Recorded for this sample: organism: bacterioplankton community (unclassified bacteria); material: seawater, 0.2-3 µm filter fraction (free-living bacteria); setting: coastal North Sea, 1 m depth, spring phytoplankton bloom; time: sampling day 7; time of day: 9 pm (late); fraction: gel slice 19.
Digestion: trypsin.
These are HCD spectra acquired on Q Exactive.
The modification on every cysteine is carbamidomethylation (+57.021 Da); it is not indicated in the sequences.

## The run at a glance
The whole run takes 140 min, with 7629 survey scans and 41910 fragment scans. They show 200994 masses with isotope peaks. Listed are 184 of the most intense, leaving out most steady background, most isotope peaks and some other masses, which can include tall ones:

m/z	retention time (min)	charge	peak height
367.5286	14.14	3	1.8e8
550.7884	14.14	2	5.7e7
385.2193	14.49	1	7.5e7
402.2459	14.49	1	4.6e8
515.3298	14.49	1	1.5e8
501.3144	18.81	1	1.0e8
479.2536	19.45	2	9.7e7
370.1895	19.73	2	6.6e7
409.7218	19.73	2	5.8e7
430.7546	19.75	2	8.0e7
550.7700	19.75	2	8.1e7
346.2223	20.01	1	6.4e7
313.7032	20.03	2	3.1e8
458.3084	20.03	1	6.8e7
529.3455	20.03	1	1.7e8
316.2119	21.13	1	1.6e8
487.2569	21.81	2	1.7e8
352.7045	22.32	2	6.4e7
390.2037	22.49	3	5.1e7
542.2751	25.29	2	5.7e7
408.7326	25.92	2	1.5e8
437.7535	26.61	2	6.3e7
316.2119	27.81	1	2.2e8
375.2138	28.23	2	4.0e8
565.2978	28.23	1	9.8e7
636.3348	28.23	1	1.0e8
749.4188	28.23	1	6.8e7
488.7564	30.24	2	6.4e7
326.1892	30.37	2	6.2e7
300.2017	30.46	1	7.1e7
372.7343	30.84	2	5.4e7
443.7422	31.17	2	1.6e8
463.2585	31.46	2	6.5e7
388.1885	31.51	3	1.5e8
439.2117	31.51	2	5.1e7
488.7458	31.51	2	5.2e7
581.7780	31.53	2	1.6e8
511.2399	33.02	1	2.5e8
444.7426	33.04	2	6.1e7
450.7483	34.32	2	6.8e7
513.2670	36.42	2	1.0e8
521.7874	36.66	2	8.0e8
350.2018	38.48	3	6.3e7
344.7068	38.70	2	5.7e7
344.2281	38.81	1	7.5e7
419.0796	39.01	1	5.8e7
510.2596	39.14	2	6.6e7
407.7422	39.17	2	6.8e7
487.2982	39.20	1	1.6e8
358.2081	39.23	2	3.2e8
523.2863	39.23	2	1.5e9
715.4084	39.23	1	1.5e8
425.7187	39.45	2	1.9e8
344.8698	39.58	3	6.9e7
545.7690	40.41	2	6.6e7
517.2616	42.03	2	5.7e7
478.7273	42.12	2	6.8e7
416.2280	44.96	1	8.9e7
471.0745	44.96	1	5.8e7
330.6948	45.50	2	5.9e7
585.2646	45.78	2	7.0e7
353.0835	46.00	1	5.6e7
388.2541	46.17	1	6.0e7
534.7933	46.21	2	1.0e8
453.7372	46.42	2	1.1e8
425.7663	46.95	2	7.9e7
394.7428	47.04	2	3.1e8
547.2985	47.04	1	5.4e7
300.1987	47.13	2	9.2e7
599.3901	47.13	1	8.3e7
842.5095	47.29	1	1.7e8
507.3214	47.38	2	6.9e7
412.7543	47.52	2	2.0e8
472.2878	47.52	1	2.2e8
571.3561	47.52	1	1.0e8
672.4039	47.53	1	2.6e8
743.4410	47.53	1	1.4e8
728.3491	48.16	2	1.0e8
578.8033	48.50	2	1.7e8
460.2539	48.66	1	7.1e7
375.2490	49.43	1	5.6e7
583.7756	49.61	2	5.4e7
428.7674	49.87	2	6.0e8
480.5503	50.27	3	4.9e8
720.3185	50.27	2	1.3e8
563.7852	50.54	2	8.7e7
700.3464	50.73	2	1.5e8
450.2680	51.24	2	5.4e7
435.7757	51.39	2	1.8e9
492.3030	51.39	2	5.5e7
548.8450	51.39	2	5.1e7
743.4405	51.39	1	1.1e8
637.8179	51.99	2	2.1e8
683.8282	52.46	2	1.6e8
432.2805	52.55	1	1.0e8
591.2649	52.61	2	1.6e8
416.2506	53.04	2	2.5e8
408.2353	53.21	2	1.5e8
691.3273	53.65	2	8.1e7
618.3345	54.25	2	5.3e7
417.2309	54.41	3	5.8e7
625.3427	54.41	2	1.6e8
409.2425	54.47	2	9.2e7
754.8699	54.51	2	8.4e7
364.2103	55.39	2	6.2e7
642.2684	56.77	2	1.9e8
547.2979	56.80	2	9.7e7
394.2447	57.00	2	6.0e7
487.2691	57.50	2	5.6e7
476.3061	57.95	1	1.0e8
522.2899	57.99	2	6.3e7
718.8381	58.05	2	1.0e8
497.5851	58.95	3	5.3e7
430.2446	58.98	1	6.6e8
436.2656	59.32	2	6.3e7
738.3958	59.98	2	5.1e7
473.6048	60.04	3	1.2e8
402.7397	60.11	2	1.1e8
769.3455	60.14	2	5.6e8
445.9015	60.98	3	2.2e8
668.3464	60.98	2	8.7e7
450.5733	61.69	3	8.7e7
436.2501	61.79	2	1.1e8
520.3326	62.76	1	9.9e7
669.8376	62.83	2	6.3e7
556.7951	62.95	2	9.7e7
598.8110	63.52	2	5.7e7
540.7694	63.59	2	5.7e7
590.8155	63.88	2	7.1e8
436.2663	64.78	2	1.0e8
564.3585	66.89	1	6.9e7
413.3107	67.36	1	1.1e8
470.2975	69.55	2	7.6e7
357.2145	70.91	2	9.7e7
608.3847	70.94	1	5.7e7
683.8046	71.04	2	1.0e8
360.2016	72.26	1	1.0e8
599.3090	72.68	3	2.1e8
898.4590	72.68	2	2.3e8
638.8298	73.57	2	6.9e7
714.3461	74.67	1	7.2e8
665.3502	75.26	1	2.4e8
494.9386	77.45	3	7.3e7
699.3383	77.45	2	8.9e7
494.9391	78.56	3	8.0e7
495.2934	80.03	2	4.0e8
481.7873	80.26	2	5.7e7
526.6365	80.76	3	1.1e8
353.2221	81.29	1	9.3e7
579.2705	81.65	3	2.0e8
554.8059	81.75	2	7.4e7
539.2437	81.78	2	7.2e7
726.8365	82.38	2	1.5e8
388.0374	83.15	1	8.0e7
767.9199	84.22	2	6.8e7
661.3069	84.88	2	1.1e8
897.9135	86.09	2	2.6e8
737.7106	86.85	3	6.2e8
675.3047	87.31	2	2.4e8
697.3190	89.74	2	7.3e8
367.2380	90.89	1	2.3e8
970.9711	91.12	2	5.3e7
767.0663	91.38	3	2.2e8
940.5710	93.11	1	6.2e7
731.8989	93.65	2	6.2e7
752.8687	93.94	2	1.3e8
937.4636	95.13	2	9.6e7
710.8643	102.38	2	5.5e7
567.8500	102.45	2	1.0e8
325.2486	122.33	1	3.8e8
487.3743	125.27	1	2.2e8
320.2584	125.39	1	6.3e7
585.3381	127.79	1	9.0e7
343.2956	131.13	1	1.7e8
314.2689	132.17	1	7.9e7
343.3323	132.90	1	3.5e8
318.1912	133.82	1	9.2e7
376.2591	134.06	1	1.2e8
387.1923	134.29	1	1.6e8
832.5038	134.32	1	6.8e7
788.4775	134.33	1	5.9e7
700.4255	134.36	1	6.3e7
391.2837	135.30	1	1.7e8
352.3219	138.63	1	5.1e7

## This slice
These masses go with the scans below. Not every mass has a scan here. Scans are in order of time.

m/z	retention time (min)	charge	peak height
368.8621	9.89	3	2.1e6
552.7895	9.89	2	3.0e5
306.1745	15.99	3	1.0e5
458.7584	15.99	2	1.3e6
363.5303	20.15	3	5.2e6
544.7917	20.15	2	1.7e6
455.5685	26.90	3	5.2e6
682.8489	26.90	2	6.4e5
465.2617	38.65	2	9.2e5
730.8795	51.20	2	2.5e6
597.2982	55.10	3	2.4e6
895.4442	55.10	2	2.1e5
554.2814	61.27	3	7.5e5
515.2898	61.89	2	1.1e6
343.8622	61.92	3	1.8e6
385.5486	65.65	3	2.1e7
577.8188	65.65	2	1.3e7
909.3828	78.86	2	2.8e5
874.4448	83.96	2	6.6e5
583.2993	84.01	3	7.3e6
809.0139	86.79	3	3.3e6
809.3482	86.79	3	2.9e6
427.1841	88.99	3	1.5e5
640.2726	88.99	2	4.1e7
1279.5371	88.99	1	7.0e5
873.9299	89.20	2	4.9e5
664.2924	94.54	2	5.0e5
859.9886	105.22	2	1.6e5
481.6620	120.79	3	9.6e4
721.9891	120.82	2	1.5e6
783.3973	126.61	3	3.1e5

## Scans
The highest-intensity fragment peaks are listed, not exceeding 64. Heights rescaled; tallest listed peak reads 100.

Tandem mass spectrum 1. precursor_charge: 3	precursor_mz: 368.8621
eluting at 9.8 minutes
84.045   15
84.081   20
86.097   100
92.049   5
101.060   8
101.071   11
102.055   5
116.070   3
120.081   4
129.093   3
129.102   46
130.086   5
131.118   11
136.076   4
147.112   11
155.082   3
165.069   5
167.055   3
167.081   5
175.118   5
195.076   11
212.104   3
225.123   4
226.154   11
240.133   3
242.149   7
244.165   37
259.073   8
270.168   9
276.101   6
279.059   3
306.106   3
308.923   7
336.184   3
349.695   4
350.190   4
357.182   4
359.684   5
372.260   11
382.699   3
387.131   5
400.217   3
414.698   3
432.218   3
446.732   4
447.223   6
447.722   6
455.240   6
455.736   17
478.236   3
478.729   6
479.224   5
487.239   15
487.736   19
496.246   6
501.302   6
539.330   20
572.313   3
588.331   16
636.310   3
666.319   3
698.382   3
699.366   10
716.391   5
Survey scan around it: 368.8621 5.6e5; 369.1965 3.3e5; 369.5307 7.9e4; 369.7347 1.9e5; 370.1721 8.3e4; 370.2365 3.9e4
Proposed peptide: LQM(ox)QSEKPK
Match confidence: near certain, 99%
Assignments:
- 147.112: y1 +K
- 244.165: y2 +P
- 372.260: y3 +K
- 501.302: y4 +E
- 588.331: y5 +S
- 716.391: y6 +Q
- 432.218: y7^2 +M(ox)
- 496.246: y8^2 +Q
- 242.149: b2 +LQ
- 129.102: y1-H2O
- 130.086: y1-NH3
- 226.154: y2-H2O
- 698.382: y6-H2O
- 699.366: y6-NH3
- 349.695: y6-H2O^2
- 350.190: y6-NH3^2
- 400.217: y7-CH4SO^2
- 487.239: y8-H2O^2
- 487.736: y8-NH3^2
- 225.123: b2-NH3
- 276.101: int(QM(ox))
- 84.045: imm. E-H2O
- 84.081: imm. K-NH3
- 86.097: imm. L/I
- 101.071: imm. Q
- 102.055: imm. E

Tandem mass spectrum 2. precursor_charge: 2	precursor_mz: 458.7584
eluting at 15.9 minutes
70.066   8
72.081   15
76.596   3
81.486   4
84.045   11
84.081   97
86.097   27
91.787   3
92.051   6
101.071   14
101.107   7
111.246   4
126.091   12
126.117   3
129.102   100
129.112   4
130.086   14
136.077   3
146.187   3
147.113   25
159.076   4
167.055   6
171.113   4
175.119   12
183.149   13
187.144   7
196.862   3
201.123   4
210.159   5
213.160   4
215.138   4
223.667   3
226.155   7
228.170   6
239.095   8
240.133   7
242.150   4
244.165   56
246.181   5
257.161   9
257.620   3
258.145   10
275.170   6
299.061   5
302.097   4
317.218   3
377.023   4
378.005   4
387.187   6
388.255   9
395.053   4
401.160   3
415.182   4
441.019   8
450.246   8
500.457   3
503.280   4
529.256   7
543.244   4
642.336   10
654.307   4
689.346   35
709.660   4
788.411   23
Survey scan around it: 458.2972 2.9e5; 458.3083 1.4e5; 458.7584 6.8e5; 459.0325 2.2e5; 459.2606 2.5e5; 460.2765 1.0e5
Proposed peptide: KVGEDIQK
Match confidence: near certain, 99%
Assignments:
- 147.113: y1 +K
- 275.170: y2 +Q
- 388.255: y3 +I
- 503.280: y4 +D
- 689.346: y6 +GE
- 788.411: y7 +V
- 228.170: b2 +KV
- 529.256: b5 +GED
- 642.336: b6 +I
- 129.102: y1-H2O
- 130.086: y1-NH3
- 257.161: y2-H2O
- 258.145: y2-NH3
- 210.159: b2-H2O
- 101.107: a1
- 450.246: parent-NH3^2
- 302.097: int(GED)
- 415.182: int(GEDI)
- 72.081: imm. V
- 84.045: imm. E-H2O
- 84.081: imm. K-NH3
- 86.097: imm. L/I
- 101.071: imm. Q

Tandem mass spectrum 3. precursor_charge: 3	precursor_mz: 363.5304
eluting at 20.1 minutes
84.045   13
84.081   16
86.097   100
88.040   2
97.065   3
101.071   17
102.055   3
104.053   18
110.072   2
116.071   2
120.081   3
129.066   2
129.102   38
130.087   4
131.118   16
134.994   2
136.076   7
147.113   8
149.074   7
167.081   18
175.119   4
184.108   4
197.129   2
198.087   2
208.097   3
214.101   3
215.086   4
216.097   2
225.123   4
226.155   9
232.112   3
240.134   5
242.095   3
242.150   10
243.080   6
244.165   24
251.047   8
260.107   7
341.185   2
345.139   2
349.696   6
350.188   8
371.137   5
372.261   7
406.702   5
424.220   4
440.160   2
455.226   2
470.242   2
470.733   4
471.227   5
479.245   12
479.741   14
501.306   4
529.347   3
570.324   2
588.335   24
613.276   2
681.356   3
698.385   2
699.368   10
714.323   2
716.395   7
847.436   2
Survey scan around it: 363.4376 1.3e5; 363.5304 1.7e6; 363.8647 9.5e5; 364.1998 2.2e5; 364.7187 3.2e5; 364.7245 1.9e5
Relative to scan 1, this peptide measures about 16.00 Da lighter. The peaks in common include that scan's b2, y1, y2, y3, y4, y5 and y6. Shifted by that mass, divided by the ion's charge: that scan's y7^2 to 424.220.
Proposed peptide: LQMQSEKPK
Match confidence: near certain, 99%
Assignments:
- 147.113: y1 +K
- 244.165: y2 +P
- 372.261: y3 +K
- 501.306: y4 +E
- 588.335: y5 +S
- 716.395: y6 +Q
- 847.436: y7 +M
- 424.220: y7^2
- 242.150: b2 +LQ
- 129.102: y1-H2O
- 130.087: y1-NH3
- 226.155: y2-H2O
- 570.324: y5-H2O
- 698.385: y6-H2O
- 699.368: y6-NH3
- 349.696: y6-H2O^2
- 350.188: y6-NH3^2
- 479.245: y8-H2O^2
- 479.741: y8-NH3^2
- 225.123: b2-NH3
- 198.087: int(QS-H2O)
- 216.097: int(QS)
- 232.112: int(QM-CO)
- 260.107: int(QM)
- 345.139: int(QSE)
- 84.045: imm. E-H2O
- 84.081: imm. K-NH3
- 86.097: imm. L/I
- 101.071: imm. Q
- 102.055: imm. E
- 104.053: imm. M

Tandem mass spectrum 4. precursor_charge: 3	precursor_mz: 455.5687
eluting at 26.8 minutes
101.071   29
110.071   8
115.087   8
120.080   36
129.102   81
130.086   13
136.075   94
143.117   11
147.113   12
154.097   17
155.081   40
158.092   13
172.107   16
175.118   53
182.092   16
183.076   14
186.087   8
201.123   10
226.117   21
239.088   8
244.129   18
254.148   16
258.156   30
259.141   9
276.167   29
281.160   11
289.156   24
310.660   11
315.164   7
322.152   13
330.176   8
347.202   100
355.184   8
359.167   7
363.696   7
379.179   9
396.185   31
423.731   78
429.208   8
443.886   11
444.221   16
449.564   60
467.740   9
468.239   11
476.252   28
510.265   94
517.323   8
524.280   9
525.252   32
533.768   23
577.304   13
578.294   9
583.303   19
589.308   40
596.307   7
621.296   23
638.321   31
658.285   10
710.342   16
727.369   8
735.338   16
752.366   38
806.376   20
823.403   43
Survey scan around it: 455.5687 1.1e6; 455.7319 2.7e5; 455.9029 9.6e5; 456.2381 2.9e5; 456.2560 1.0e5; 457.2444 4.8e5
Proposed peptide: QAVDKANQYATR
Match confidence: near certain, 99%
Assignments:
- 175.118: y1 +R
- 276.167: y2 +T
- 347.202: y3 +A
- 510.265: y4 +Y
- 638.321: y5 +Q
- 752.366: y6 +N
- 823.403: y7 +A
- 476.252: y8^2 +K
- 533.768: y9^2 +D
- 583.303: y10^2 +V
- 727.369: b7
- 158.092: y1-NH3
- 258.156: y2-H2O
- 259.141: y2-NH3
- 330.176: y3-NH3
- 621.296: y5-NH3
- 310.660: y5-H2O^2
- 735.338: y6-NH3
- 806.376: y7-NH3
- 467.740: y8-NH3^2
- 525.252: y9-NH3^2
- 182.092: b2-H2O
- 183.076: b2-NH3
- 281.160: b3-H2O
- 396.185: b4-H2O
- 524.280: b5-H2O
- 596.307: b6-NH3
- 710.342: b7-NH3
- 355.184: b7-H2O^2
- 101.071: a1
- 172.107: a2
- 449.564: parent-H2O^3
- 186.087: int(AN)
- 244.129: int(DK)
- 315.164: int(DKA)
- 429.208: int(DKAN)
- 136.075: imm. Y
- 468.239: y8-NH3^2 iso1

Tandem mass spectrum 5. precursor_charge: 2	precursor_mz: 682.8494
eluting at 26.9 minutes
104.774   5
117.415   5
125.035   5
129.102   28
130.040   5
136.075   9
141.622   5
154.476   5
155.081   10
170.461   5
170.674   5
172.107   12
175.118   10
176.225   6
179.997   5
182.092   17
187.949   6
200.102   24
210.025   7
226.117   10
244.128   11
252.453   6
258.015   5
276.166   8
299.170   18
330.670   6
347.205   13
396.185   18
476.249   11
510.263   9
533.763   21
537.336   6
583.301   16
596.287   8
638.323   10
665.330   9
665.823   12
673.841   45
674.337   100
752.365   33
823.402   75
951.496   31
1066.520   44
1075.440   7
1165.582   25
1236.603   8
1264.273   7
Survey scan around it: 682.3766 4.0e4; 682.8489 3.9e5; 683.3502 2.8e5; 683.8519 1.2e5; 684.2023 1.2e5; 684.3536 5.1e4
The same neutral mass as scan 4, at another charge and at about the same time. The peaks in common include scan 4's y3, y4, y5, y6, y7, y8^2, y9^2 and y10^2.
Proposed peptide: QAVDKANQYATR
Match confidence: near certain, 99%
Assignments:
- 175.118: y1 +R
- 276.166: y2 +T
- 347.205: y3 +A
- 510.263: y4 +Y
- 638.323: y5 +Q
- 752.365: y6 +N
- 823.402: y7 +A
- 951.496: y8 +K
- 476.249: y8^2
- 1066.520: y9 +D
- 533.763: y9^2
- 1165.582: y10 +V
- 583.301: y10^2
- 200.102: b2 +QA
- 299.170: b3 +V
- 182.092: b2-H2O
- 396.185: b4-H2O
- 172.107: a2
- 673.841: parent-H2O^2
- 674.337: parent-NH3^2
- 244.128: int(DK)
- 136.075: imm. Y

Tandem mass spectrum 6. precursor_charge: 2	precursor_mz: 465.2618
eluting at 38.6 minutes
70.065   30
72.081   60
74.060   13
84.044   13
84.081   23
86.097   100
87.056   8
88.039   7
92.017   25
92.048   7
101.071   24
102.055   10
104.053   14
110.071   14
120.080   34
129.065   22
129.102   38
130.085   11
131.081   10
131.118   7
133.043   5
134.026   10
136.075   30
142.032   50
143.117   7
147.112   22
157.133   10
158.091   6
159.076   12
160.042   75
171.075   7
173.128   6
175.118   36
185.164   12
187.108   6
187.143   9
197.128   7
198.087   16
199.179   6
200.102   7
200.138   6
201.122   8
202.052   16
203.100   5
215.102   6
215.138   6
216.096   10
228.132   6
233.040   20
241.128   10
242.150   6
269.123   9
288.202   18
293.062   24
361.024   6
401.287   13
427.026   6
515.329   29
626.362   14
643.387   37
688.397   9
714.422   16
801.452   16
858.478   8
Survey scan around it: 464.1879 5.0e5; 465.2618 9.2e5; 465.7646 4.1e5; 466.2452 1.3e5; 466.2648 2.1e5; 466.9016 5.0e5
Proposed peptide: AGSAQNLLR
Match confidence: near certain, 99%
Assignments:
- 175.118: y1 +R
- 288.202: y2 +L
- 401.287: y3 +L
- 515.329: y4 +N
- 643.387: y5 +Q
- 714.422: y6 +A
- 801.452: y7 +S
- 858.478: y8 +G
- 129.065: b2 +AG
- 216.096: b3 +S
- 158.091: y1-NH3
- 626.362: y5-NH3
- 198.087: b3-H2O
- 269.123: b4-H2O
- 101.071: a2
- 84.044: imm. Q-NH3
- 86.097: imm. L/I
- 87.056: imm. N

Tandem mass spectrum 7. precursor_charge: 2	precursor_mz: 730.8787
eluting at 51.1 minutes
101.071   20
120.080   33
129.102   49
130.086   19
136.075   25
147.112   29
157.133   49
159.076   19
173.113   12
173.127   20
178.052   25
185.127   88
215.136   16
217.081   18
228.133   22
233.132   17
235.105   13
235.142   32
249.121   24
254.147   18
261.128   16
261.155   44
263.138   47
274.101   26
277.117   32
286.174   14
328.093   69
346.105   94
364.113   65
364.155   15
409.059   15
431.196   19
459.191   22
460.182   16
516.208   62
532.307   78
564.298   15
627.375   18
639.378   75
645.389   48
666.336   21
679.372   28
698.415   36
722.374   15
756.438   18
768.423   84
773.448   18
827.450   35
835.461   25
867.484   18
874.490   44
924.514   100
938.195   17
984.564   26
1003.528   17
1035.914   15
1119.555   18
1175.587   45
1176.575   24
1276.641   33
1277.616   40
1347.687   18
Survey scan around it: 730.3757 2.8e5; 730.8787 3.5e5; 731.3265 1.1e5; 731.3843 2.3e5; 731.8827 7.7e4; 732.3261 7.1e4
Proposed peptide: IATGDETQIGTINK
Match confidence: very likely, 90%
Assignments:
- 147.112: y1 +K
- 261.155: y2 +N
- 532.307: y5 +GTI
- 645.389: y6 +I
- 773.448: y7 +Q
- 874.490: y8 +T
- 1003.528: y9 +E
- 1175.587: y11 +GD
- 1276.641: y12 +T
- 185.127: b2 +IA
- 286.174: b3 +T
- 129.102: y1-H2O
- 130.086: y1-NH3
- 627.375: y6-H2O
- 157.133: a2
- 722.374: parent-NH3^2
- 274.101: int(TGD)
- 101.071: imm. Q

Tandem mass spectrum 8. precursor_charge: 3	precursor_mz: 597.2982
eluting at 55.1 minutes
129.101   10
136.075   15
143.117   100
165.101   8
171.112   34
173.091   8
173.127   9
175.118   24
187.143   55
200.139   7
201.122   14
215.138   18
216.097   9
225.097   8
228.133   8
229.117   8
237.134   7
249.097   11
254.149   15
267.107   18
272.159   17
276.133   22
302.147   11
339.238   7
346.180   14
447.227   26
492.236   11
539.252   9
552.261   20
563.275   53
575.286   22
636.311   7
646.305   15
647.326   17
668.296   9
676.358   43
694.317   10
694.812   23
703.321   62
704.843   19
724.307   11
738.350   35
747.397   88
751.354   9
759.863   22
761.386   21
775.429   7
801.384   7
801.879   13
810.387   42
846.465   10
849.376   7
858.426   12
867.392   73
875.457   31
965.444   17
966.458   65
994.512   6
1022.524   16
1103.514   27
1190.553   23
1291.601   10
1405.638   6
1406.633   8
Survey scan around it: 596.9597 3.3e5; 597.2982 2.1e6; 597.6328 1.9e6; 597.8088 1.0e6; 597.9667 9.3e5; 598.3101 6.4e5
Proposed peptide: GITINTSHVEYDTPSR
Match confidence: very likely, 90%
Assignments:
- 175.118: y1 +R
- 575.286: y5
- 738.350: y6 +Y
- 867.392: y7 +E
- 966.458: y8 +V
- 1103.514: y9 +H
- 552.261: y9^2
- 1190.553: y10 +S
- 1291.601: y11 +T
- 646.305: y11^2
- 1405.638: y12 +N
- 703.321: y12^2
- 759.863: y13^2 +I
- 810.387: y14^2 +T
- 171.112: b2 +GI
- 272.159: b3 +T
- 849.376: y7-H2O
- 694.317: y12-H2O^2
- 694.812: y12-NH3^2
- 751.354: y13-NH3^2
- 801.384: y14-H2O^2
- 801.879: y14-NH3^2
- 858.426: y15-NH3^2
- 254.149: b3-H2O
- 143.117: a2
- 187.143: int(IT-CO)
- 200.139: int(IN-CO)
- 201.122: int(VE-CO)
- 215.138: int(IT)
- 216.097: int(NT)
- 228.133: int(IN)
- 229.117: int(VE)
- 237.134: int(HV)
- 136.075: imm. Y
- 1406.633: y12 iso1

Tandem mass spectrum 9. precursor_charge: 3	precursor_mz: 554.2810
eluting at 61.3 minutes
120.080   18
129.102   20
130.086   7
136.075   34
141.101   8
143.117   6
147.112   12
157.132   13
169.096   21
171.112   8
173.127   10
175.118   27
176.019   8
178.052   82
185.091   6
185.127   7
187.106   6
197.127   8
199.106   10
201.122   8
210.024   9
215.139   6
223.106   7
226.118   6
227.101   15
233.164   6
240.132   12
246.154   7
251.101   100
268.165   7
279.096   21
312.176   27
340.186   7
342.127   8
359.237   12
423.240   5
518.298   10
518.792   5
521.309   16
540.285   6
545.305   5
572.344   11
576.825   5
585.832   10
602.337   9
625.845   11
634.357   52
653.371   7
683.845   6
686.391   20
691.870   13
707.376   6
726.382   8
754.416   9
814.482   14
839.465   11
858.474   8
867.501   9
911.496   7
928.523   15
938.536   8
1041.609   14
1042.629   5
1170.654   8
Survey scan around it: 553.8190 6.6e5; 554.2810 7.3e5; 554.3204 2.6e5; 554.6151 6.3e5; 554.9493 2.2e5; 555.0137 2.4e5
Proposed peptide: DYDPELNKNNVLAR
Match confidence: near certain, 99%
Assignments:
- 175.118: y1 +R
- 246.154: y2 +A
- 359.237: y3 +L
- 572.344: y5 +NV
- 686.391: y6 +N
- 814.482: y7 +K
- 928.523: y8 +N
- 1041.609: y9 +L
- 521.309: y9^2
- 1170.654: y10 +E
- 585.832: y10^2
- 634.357: y11^2 +P
- 423.240: y11^3
- 691.870: y12^2 +D
- 279.096: b2 +DY
- 911.496: y8-NH3
- 576.825: y10-H2O^2
- 625.845: y11-NH3^2
- 251.101: a2
- 157.132: int(LA-CO)
- 185.127: int(LA)
- 199.106: int(PE-CO)
- 227.101: int(PE)
- 340.186: int(PEL)
- 342.127: int(DPE)
- 136.075: imm. Y

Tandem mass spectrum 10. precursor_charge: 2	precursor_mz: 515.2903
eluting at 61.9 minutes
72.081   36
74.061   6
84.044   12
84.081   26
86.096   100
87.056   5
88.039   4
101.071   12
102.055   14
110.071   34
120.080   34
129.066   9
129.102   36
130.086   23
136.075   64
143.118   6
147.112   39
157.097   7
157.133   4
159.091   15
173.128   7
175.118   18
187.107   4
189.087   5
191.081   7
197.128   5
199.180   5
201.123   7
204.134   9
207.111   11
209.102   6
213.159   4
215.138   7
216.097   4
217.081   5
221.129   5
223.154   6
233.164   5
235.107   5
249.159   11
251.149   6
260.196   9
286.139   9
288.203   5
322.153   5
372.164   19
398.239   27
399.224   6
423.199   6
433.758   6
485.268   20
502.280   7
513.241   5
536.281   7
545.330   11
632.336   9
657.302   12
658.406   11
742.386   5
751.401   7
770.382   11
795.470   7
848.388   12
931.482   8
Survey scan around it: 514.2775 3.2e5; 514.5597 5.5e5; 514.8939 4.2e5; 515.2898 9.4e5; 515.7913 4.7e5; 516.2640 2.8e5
Proposed peptide: YAHIGDIIK
Match confidence: near certain, 99%
Assignments:
- 147.112: y1 +K
- 260.196: y2 +I
- 545.330: y5 +GDI
- 658.406: y6 +I
- 795.470: y7 +H
- 398.239: y7^2
- 433.758: y8^2 +A
- 235.107: b2 +YA
- 372.164: b3 +H
- 657.302: b6 +IGD
- 770.382: b7 +I
- 129.102: y1-H2O
- 130.086: y1-NH3
- 207.111: a2
- 742.386: a7
- 209.102: int(AH)
- 223.154: int(HI-CO)
- 251.149: int(HI)
- 286.139: int(IGD)
- 399.224: int(IGDI)
- 423.199: int(HIGD)
- 84.081: imm. K-NH3
- 86.096: imm. L/I
- 88.039: imm. D
- 110.071: imm. H
- 136.075: imm. Y

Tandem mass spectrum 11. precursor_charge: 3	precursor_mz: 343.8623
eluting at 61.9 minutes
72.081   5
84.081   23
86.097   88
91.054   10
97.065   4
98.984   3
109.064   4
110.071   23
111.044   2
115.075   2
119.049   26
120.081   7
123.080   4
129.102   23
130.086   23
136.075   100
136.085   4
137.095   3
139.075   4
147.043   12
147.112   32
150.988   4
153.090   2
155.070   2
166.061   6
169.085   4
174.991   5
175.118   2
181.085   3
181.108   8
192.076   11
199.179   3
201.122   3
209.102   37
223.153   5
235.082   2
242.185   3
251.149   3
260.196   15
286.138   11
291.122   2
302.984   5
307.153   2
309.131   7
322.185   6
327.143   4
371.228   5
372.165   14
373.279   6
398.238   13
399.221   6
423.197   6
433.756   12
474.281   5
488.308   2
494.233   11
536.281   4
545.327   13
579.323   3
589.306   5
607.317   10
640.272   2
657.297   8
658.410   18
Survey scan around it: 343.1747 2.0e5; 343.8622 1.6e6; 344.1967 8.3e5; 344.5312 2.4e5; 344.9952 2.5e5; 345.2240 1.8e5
Same neutral mass as scan 10, at another charge and at about the same time. Recurring here: that scan's b3, b6, y1, y2, y5, y6, y7^2 and y8^2.
Proposed peptide: YAHIGDIIK
Match confidence: near certain, 99%
Assignments:
- 147.112: y1 +K
- 260.196: y2 +I
- 373.279: y3 +I
- 488.308: y4 +D
- 545.327: y5 +G
- 658.410: y6 +I
- 398.238: y7^2 +H
- 433.756: y8^2 +A
- 372.165: b3 +YAH
- 657.297: b6 +IGD
- 129.102: y1-H2O
- 130.086: y1-NH3
- 242.185: y2-H2O
- 181.108: int(AH-CO)
- 209.102: int(AH)
- 223.153: int(HI-CO)
- 251.149: int(HI)
- 286.138: int(IGD)
- 322.185: int(AHI)
- 399.221: int(IGDI)
- 423.197: int(HIGD)
- 84.081: imm. K-NH3
- 86.097: imm. L/I
- 110.071: imm. H
- 136.075: imm. Y

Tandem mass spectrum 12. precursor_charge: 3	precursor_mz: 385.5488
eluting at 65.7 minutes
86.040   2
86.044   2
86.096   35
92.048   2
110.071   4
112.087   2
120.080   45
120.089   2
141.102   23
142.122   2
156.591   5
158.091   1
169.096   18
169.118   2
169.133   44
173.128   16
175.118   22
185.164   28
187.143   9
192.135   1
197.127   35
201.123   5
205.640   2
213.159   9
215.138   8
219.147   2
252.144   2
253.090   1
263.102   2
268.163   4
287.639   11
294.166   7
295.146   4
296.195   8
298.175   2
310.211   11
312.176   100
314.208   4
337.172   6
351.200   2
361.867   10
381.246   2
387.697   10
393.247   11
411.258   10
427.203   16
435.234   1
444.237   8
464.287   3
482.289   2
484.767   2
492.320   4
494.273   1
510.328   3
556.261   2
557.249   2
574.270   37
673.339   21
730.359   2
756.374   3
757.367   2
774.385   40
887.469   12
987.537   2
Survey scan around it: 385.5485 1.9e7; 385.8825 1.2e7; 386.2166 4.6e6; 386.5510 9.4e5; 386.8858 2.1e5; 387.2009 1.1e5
Proposed peptide: APVITVFDHR
Match confidence: near certain, 99%
Assignments:
- 175.118: y1 +R
- 312.176: y2 +H
- 156.591: y2^2
- 427.203: y3 +D
- 574.270: y4 +F
- 287.639: y4^2
- 673.339: y5 +V
- 337.172: y5^2
- 774.385: y6 +T
- 387.697: y6^2
- 887.469: y7 +I
- 444.237: y7^2
- 361.867: y9^3 +PV
- 169.096: b2 +AP
- 268.163: b3 +V
- 381.246: b4 +I
- 158.091: y1-NH3
- 294.166: y2-H2O
- 556.261: y4-H2O
- 557.249: y4-NH3
- 756.374: y6-H2O
- 435.234: y7-H2O^2
- 484.767: y8-H2O^2
- 464.287: b5-H2O
- 141.102: a2
- 169.133: int(PV-CO)
- 173.128: int(TV-CO)
- 185.164: int(VI-CO)
- 187.143: int(IT-CO)
- 197.127: int(PV)
- 201.123: int(TV)
- 213.159: int(VI)
- 215.138: int(IT)
- 253.090: int(DH)
- 263.102: int(FD)
- 296.195: int(VIT-H2O)
- 310.211: int(PVI)
- 314.208: int(VIT)
- 411.258: int(PVIT)
- 510.328: int(PVITV)
- 86.096: imm. L/I
- 110.071: imm. H
- 112.087: imm. R-NH3
- 120.080: imm. F

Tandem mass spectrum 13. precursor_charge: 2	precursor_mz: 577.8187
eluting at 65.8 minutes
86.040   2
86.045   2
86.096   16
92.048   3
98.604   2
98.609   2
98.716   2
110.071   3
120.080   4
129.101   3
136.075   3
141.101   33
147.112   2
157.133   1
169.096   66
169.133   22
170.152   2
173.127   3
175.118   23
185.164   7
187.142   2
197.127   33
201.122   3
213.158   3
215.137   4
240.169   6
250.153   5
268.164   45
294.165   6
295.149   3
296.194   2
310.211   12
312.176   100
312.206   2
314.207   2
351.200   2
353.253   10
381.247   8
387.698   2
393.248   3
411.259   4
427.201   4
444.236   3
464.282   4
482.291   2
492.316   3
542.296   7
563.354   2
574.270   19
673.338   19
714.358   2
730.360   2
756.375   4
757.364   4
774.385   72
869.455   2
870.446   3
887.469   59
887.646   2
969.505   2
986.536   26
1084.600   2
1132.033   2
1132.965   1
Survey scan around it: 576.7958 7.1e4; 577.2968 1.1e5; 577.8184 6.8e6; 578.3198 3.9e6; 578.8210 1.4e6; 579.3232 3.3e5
Same neutral mass as scan 12, in a different charge state and at about the same time. Recurring here: scan 12's y2, y3, y4, y5, y6, y6^2, y7 and y7^2.
Proposed peptide: APVITVFDHR
Match confidence: near certain, 99%
Assignments:
- 175.118: y1 +R
- 312.176: y2 +H
- 427.201: y3 +D
- 574.270: y4 +F
- 673.338: y5 +V
- 774.385: y6 +T
- 387.698: y6^2
- 887.469: y7 +I
- 444.236: y7^2
- 986.536: y8 +V
- 542.296: y9^2 +P
- 169.096: b2 +AP
- 268.164: b3 +V
- 381.247: b4 +I
- 482.291: b5 +T
- 294.165: y2-H2O
- 295.149: y2-NH3
- 756.375: y6-H2O
- 757.364: y6-NH3
- 869.455: y7-H2O
- 870.446: y7-NH3
- 969.505: y8-NH3
- 250.153: b3-H2O
- 464.282: b5-H2O
- 563.354: b6-H2O
- 141.101: a2
- 240.169: a3
- 353.253: a4
- 169.133: int(PV-CO)
- 173.127: int(TV-CO)
- 185.164: int(VI-CO)
- 187.142: int(IT-CO)
- 197.127: int(PV)
- 201.122: int(TV)
- 213.158: int(VI)
- 215.137: int(IT)
- 296.194: int(VIT-H2O)
- 310.211: int(PVI)
- 314.207: int(VIT)
- 411.259: int(PVIT)
- 86.096: imm. L/I
- 110.071: imm. H
- 120.080: imm. F

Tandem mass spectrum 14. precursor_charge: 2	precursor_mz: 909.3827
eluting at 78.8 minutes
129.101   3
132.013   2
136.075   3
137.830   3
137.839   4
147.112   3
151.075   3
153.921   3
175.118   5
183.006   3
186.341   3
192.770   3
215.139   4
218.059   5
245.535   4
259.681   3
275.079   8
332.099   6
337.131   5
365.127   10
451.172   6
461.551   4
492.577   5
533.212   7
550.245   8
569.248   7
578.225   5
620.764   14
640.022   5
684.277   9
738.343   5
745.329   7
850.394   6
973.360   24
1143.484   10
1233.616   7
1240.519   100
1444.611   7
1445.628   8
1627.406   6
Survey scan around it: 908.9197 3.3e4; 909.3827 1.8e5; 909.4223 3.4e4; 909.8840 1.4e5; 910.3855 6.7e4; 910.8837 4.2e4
Proposed peptide: VNCGFPGISSDDCFSR
Match confidence: very likely, 90%
Assignments:
- 175.118: y1 +R
- 569.248: y4 +CFS
- 684.277: y5 +D
- 973.360: y8 +SSD
- 1240.519: y11 +PGI
- 620.764: y11^2
- 1444.611: y13 +GF
- 218.059: int(CG)
- 275.079: int(NC)
- 332.099: int(NCG)
- 365.127: int(CGF)

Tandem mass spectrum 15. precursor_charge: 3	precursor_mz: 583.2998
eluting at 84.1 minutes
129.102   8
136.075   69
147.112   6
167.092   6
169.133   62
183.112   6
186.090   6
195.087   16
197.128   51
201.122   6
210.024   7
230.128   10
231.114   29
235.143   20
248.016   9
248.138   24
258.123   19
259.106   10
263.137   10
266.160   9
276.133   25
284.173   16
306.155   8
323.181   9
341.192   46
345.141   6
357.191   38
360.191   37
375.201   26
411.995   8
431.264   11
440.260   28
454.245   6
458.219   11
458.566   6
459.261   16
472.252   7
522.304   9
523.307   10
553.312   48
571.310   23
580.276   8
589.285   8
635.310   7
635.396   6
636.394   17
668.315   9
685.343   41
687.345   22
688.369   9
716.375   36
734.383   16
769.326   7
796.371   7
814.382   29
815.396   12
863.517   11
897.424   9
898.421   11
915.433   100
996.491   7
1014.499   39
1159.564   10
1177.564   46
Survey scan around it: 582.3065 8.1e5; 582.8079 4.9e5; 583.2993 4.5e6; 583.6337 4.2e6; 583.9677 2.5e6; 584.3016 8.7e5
Proposed peptide: QFVPVYVTENMVGHK
Match confidence: near certain, 99%
Assignments:
- 147.112: y1 +K
- 284.173: y2 +H
- 341.192: y3 +G
- 440.260: y4 +V
- 685.343: y6 +NM
- 814.382: y7 +E
- 915.433: y8 +T
- 458.219: y8^2
- 1014.499: y9 +V
- 1177.564: y10 +Y
- 589.285: y10^2
- 687.345: y12^2 +PV
- 458.566: y12^3
- 276.133: b2 +QF
- 375.201: b3 +V
- 472.252: b4 +P
- 734.383: b6 +VY
- 129.102: y1-H2O
- 266.160: y2-H2O
- 323.181: y3-H2O
- 668.315: y6-NH3
- 796.371: y7-H2O
- 897.424: y8-H2O
- 996.491: y9-H2O
- 580.276: y10-H2O^2
- 258.123: b2-H2O
- 259.106: b2-NH3
- 357.191: b3-H2O
- 454.245: b4-H2O
- 553.312: b5-H2O
- 716.375: b6-H2O
- 1159.564: b10-H2O
- 248.138: a2
- 167.092: int(GH-CO)
- 169.133: int(VP-CO)
- 183.112: int(VT-H2O)
- 195.087: int(GH)
- 197.128: int(VP)
- 201.122: int(VT)
- 231.114: int(MV)
- 235.143: int(VY-CO)
- 263.137: int(VY)
- 345.141: int(TEN)
- 360.191: int(PVY)
- 459.261: int(VPVY)
- 136.075: imm. Y

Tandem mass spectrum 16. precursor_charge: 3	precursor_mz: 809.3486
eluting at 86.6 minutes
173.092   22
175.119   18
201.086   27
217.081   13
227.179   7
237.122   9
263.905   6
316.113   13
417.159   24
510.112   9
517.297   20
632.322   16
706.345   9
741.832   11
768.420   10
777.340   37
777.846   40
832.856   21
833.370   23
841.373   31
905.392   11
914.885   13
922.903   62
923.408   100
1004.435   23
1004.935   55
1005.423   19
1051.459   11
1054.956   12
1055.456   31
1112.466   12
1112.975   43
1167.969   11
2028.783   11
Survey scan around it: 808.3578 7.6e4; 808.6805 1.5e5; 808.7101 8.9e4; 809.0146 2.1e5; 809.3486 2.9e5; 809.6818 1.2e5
Proposed peptide: AEDTYYQANNWASYDDWRR selected as M+2
Match confidence: near certain, 99%
Assignments:
- 175.119: y1 +R
- 517.297: y3 +WR
- 632.322: y4 +D
- 741.832: y11^2
- 777.340: y12^2 +A
- 841.373: y13^2 +Q
- 922.903: y14^2 +Y
- 1004.435: y15^2 +Y
- 1054.956: y16^2 +T
- 1112.466: y17^2 +D
- 201.086: b2 +AE
- 316.113: b3 +D
- 417.159: b4 +T
- 1051.459: y8-NH3
- 832.856: y13-NH3^2
- 173.092: a2
- 217.081: int(DT)
- 777.846: y12^2 iso1
- 923.408: y14^2 iso1
- 1004.935: y15^2 iso1
- 1055.456: y16^2 iso1
- 1112.975: y17^2 iso1

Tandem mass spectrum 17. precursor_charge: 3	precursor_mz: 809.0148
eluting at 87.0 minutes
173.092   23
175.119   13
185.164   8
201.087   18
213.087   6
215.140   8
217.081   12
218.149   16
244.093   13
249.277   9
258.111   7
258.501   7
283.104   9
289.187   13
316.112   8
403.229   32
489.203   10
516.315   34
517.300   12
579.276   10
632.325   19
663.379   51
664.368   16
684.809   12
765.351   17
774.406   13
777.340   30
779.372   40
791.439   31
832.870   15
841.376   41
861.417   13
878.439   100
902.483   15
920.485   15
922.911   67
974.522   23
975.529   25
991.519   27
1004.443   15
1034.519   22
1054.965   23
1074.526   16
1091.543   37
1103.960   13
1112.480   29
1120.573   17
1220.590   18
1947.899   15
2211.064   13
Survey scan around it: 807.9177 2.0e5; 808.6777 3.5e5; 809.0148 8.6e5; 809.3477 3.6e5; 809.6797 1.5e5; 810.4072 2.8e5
Proposed peptide: AEDTYYQANNWASYDDWRR selected as M+1
Match confidence: near certain, 99%
Assignments:
- 175.119: y1 +R
- 517.300: y3 +WR
- 632.325: y4 +D
- 684.809: y10^2
- 777.340: y12^2 +AN
- 841.376: y13^2 +Q
- 922.911: y14^2 +Y
- 1004.443: y15^2 +Y
- 1054.965: y16^2 +T
- 1112.480: y17^2 +D
- 201.087: b2 +AE
- 316.112: b3 +D
- 832.870: y13-NH3^2
- 1103.960: y17-NH3^2
- 173.092: a2

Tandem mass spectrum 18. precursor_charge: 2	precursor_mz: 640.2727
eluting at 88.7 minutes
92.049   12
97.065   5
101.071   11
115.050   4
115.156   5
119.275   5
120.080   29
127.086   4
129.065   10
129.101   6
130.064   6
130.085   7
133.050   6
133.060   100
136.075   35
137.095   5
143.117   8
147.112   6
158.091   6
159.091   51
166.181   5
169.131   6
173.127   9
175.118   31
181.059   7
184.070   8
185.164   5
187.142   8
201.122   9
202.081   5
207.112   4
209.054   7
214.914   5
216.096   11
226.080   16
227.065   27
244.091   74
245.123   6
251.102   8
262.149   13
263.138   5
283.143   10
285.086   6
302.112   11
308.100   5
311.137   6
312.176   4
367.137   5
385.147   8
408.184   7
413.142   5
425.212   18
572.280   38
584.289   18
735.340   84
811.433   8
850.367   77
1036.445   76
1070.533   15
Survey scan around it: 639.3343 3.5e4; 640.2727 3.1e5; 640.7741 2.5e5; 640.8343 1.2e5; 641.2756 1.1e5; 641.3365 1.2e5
Proposed peptide: DQWDYFYSR
Match confidence: near certain, 99%
Assignments:
- 175.118: y1 +R
- 262.149: y2 +S
- 425.212: y3 +Y
- 572.280: y4 +F
- 735.340: y5 +Y
- 850.367: y6 +D
- 1036.445: y7 +W
- 244.091: b2 +DQ
- 158.091: y1-NH3
- 245.123: y2-NH3
- 408.184: y3-NH3
- 226.080: b2-H2O
- 227.065: b2-NH3
- 413.142: b3-NH3
- 216.096: a2
- 251.102: int(YS)
- 283.143: int(YF-CO)
- 302.112: int(WD)
- 311.137: int(YF)
- 101.071: imm. Q
- 120.080: imm. F
- 136.075: imm. Y
- 159.091: imm. W

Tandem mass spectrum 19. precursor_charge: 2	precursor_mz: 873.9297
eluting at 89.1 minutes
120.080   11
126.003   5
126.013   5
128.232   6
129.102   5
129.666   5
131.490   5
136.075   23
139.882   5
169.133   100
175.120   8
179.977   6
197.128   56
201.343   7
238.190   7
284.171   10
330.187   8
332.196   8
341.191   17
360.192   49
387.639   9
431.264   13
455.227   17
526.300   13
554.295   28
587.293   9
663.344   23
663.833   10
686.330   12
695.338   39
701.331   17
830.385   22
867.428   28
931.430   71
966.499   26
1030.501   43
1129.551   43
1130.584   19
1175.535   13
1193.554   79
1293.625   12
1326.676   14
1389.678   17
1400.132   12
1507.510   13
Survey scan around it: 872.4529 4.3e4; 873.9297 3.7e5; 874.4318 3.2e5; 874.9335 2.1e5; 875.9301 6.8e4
Proposed peptide: (pyro)-QFVPVYVTENM(ox)VGHK
Match confidence: near certain, 99%
Assignments:
- 284.171: y2 +HK
- 341.191: y3 +G
- 587.293: y5 +M(ox)V
- 701.331: y6 +N
- 830.385: y7 +E
- 931.430: y8 +T
- 1030.501: y9 +V
- 1193.554: y10 +Y
- 1389.678: y12 +PV
- 695.338: y12^2
- 455.227: b4
- 554.295: b5 +V
- 129.102: y1-H2O
- 867.428: y8-CH4SO
- 966.499: y9-CH4SO
- 1129.551: y10-CH4SO
- 1175.535: y10-H2O
- 663.344: y12-CH4SO^2
- 686.330: y12-H2O^2
- 330.187: a3
- 526.300: a5
- 169.133: int(VP-CO)
- 197.128: int(VP)
- 360.192: int(PVY)
- 120.080: imm. F
- 136.075: imm. Y

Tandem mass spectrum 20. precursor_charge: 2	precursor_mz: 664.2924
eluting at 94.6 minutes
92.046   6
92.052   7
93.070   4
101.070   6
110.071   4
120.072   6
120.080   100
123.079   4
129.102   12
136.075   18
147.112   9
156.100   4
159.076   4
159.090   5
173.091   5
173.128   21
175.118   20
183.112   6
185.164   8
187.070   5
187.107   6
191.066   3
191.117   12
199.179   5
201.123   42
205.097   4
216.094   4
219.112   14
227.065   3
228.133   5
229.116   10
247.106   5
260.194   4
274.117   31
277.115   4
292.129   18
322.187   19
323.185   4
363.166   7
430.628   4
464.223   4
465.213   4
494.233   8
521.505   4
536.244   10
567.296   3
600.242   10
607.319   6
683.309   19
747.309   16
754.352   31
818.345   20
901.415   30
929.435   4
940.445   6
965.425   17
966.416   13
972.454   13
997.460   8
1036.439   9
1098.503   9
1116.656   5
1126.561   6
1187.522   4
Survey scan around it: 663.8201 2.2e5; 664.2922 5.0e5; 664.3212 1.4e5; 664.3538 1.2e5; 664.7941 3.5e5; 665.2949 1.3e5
Proposed peptide: GSFAFAFYM(ox)DR
Match confidence: near certain, 99%
Assignments:
- 175.118: y1 +R
- 600.242: y4 +YM(ox)D
- 747.309: y5 +F
- 818.345: y6 +A
- 965.425: y7 +F
- 1036.439: y8 +A
- 292.129: b3 +GSF
- 363.166: b4 +A
- 536.244: y4-CH4SO
- 683.309: y5-CH4SO
- 754.352: y6-CH4SO
- 901.415: y7-CH4SO
- 972.454: y8-CH4SO
- 274.117: b3-H2O
- 120.080: imm. F
- 136.075: imm. Y

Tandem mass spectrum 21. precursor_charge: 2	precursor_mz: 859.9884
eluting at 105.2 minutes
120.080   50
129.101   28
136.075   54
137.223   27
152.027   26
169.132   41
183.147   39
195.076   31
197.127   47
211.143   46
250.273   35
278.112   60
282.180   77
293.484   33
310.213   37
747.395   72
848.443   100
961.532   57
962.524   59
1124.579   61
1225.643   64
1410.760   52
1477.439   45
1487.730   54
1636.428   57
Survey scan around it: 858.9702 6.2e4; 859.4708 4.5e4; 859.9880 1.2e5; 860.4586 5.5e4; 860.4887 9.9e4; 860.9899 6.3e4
Proposed peptide: VPIALTYITGIGNTSAK
Match confidence: very likely, 90%
Assignments:
- 747.395: y8
- 848.443: y9 +T
- 961.532: y10 +I
- 1124.579: y11 +Y
- 1225.643: y12 +T
- 197.127: b2 +VP
- 310.213: b3 +I
- 129.101: y1-H2O
- 169.132: a2
- 183.147: int(PI-CO)
- 211.143: int(PI)
- 282.180: int(PIA)
- 136.075: imm. Y

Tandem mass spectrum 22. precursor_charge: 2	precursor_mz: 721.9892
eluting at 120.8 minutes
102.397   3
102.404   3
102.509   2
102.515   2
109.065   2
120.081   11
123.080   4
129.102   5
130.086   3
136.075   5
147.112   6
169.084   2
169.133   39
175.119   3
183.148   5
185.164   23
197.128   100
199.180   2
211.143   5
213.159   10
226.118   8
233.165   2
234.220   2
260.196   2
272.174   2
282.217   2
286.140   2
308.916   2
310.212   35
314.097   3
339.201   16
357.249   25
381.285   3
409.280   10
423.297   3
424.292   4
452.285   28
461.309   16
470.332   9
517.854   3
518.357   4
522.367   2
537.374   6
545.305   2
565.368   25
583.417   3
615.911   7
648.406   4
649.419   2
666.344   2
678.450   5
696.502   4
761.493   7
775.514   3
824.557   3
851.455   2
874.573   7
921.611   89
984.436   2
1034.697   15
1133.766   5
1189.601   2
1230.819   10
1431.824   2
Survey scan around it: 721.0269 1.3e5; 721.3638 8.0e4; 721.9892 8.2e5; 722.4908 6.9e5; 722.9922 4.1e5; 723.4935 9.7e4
Proposed peptide: VLPVIPQLIIPIK
Match confidence: near certain, 99%
Assignments:
- 147.112: y1 +K
- 260.196: y2 +I
- 357.249: y3 +P
- 470.332: y4 +I
- 583.417: y5 +I
- 696.502: y6 +L
- 824.557: y7 +Q
- 921.611: y8 +P
- 461.309: y8^2
- 1034.697: y9 +I
- 517.854: y9^2
- 1133.766: y10 +V
- 1230.819: y11 +P
- 615.911: y11^2
- 213.159: b2 +VL
- 310.212: b3 +P
- 409.280: b4 +V
- 522.367: b5 +I
- 129.102: y1-H2O
- 130.086: y1-NH3
- 185.164: a2
- 282.217: a3
- 381.285: a4
- 169.133: int(PV-CO)
- 183.148: int(LP-CO)
- 197.128: int(PV)
- 211.143: int(LP)
- 226.118: int(PQ)
- 339.201: int(IPQ)
- 423.297: int(LPVI)
- 452.285: int(IPQL)
- 565.368: int(PQLII)
- 648.406: int(PVIPQL)

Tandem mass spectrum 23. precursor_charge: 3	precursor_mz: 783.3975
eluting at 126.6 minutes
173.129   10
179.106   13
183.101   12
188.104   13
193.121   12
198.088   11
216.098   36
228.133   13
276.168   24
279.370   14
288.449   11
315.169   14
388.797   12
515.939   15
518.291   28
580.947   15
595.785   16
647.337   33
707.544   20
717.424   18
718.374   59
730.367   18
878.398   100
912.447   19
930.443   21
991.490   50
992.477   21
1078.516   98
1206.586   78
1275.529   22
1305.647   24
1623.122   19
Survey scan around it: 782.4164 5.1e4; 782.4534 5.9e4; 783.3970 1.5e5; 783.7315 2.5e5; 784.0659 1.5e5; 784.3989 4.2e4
Proposed peptide: unknown

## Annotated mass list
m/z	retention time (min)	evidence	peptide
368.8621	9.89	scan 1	LQM(ox)QSEKPK
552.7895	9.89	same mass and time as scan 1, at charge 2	LQM(ox)QSEKPK
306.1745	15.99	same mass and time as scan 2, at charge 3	KVGEDIQK
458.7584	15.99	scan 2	KVGEDIQK
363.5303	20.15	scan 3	LQMQSEKPK
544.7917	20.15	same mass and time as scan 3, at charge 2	LQMQSEKPK
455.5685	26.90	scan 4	QAVDKANQYATR
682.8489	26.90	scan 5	QAVDKANQYATR
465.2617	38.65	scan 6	AGSAQNLLR
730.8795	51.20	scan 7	IATGDETQIGTINK
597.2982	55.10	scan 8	GITINTSHVEYDTPSR
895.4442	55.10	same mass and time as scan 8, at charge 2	GITINTSHVEYDTPSR
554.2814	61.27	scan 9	DYDPELNKNNVLAR
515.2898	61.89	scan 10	YAHIGDIIK
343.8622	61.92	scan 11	YAHIGDIIK
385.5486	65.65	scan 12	APVITVFDHR
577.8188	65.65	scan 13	APVITVFDHR
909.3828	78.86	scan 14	VNCGFPGISSDDCFSR
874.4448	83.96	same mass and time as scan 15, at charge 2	QFVPVYVTENMVGHK
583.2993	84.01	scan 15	QFVPVYVTENMVGHK
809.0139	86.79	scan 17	AEDTYYQANNWASYDDWRR selected as M+1
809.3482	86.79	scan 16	AEDTYYQANNWASYDDWRR selected as M+2
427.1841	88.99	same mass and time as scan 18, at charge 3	DQWDYFYSR
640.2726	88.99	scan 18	DQWDYFYSR
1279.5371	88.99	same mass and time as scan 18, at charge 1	DQWDYFYSR
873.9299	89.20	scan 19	(pyro)-QFVPVYVTENM(ox)VGHK
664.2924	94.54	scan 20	GSFAFAFYM(ox)DR
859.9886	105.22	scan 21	VPIALTYITGIGNTSAK
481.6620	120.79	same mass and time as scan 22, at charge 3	VLPVIPQLIIPIK
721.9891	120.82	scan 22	VLPVIPQLIIPIK
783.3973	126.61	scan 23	unlabelled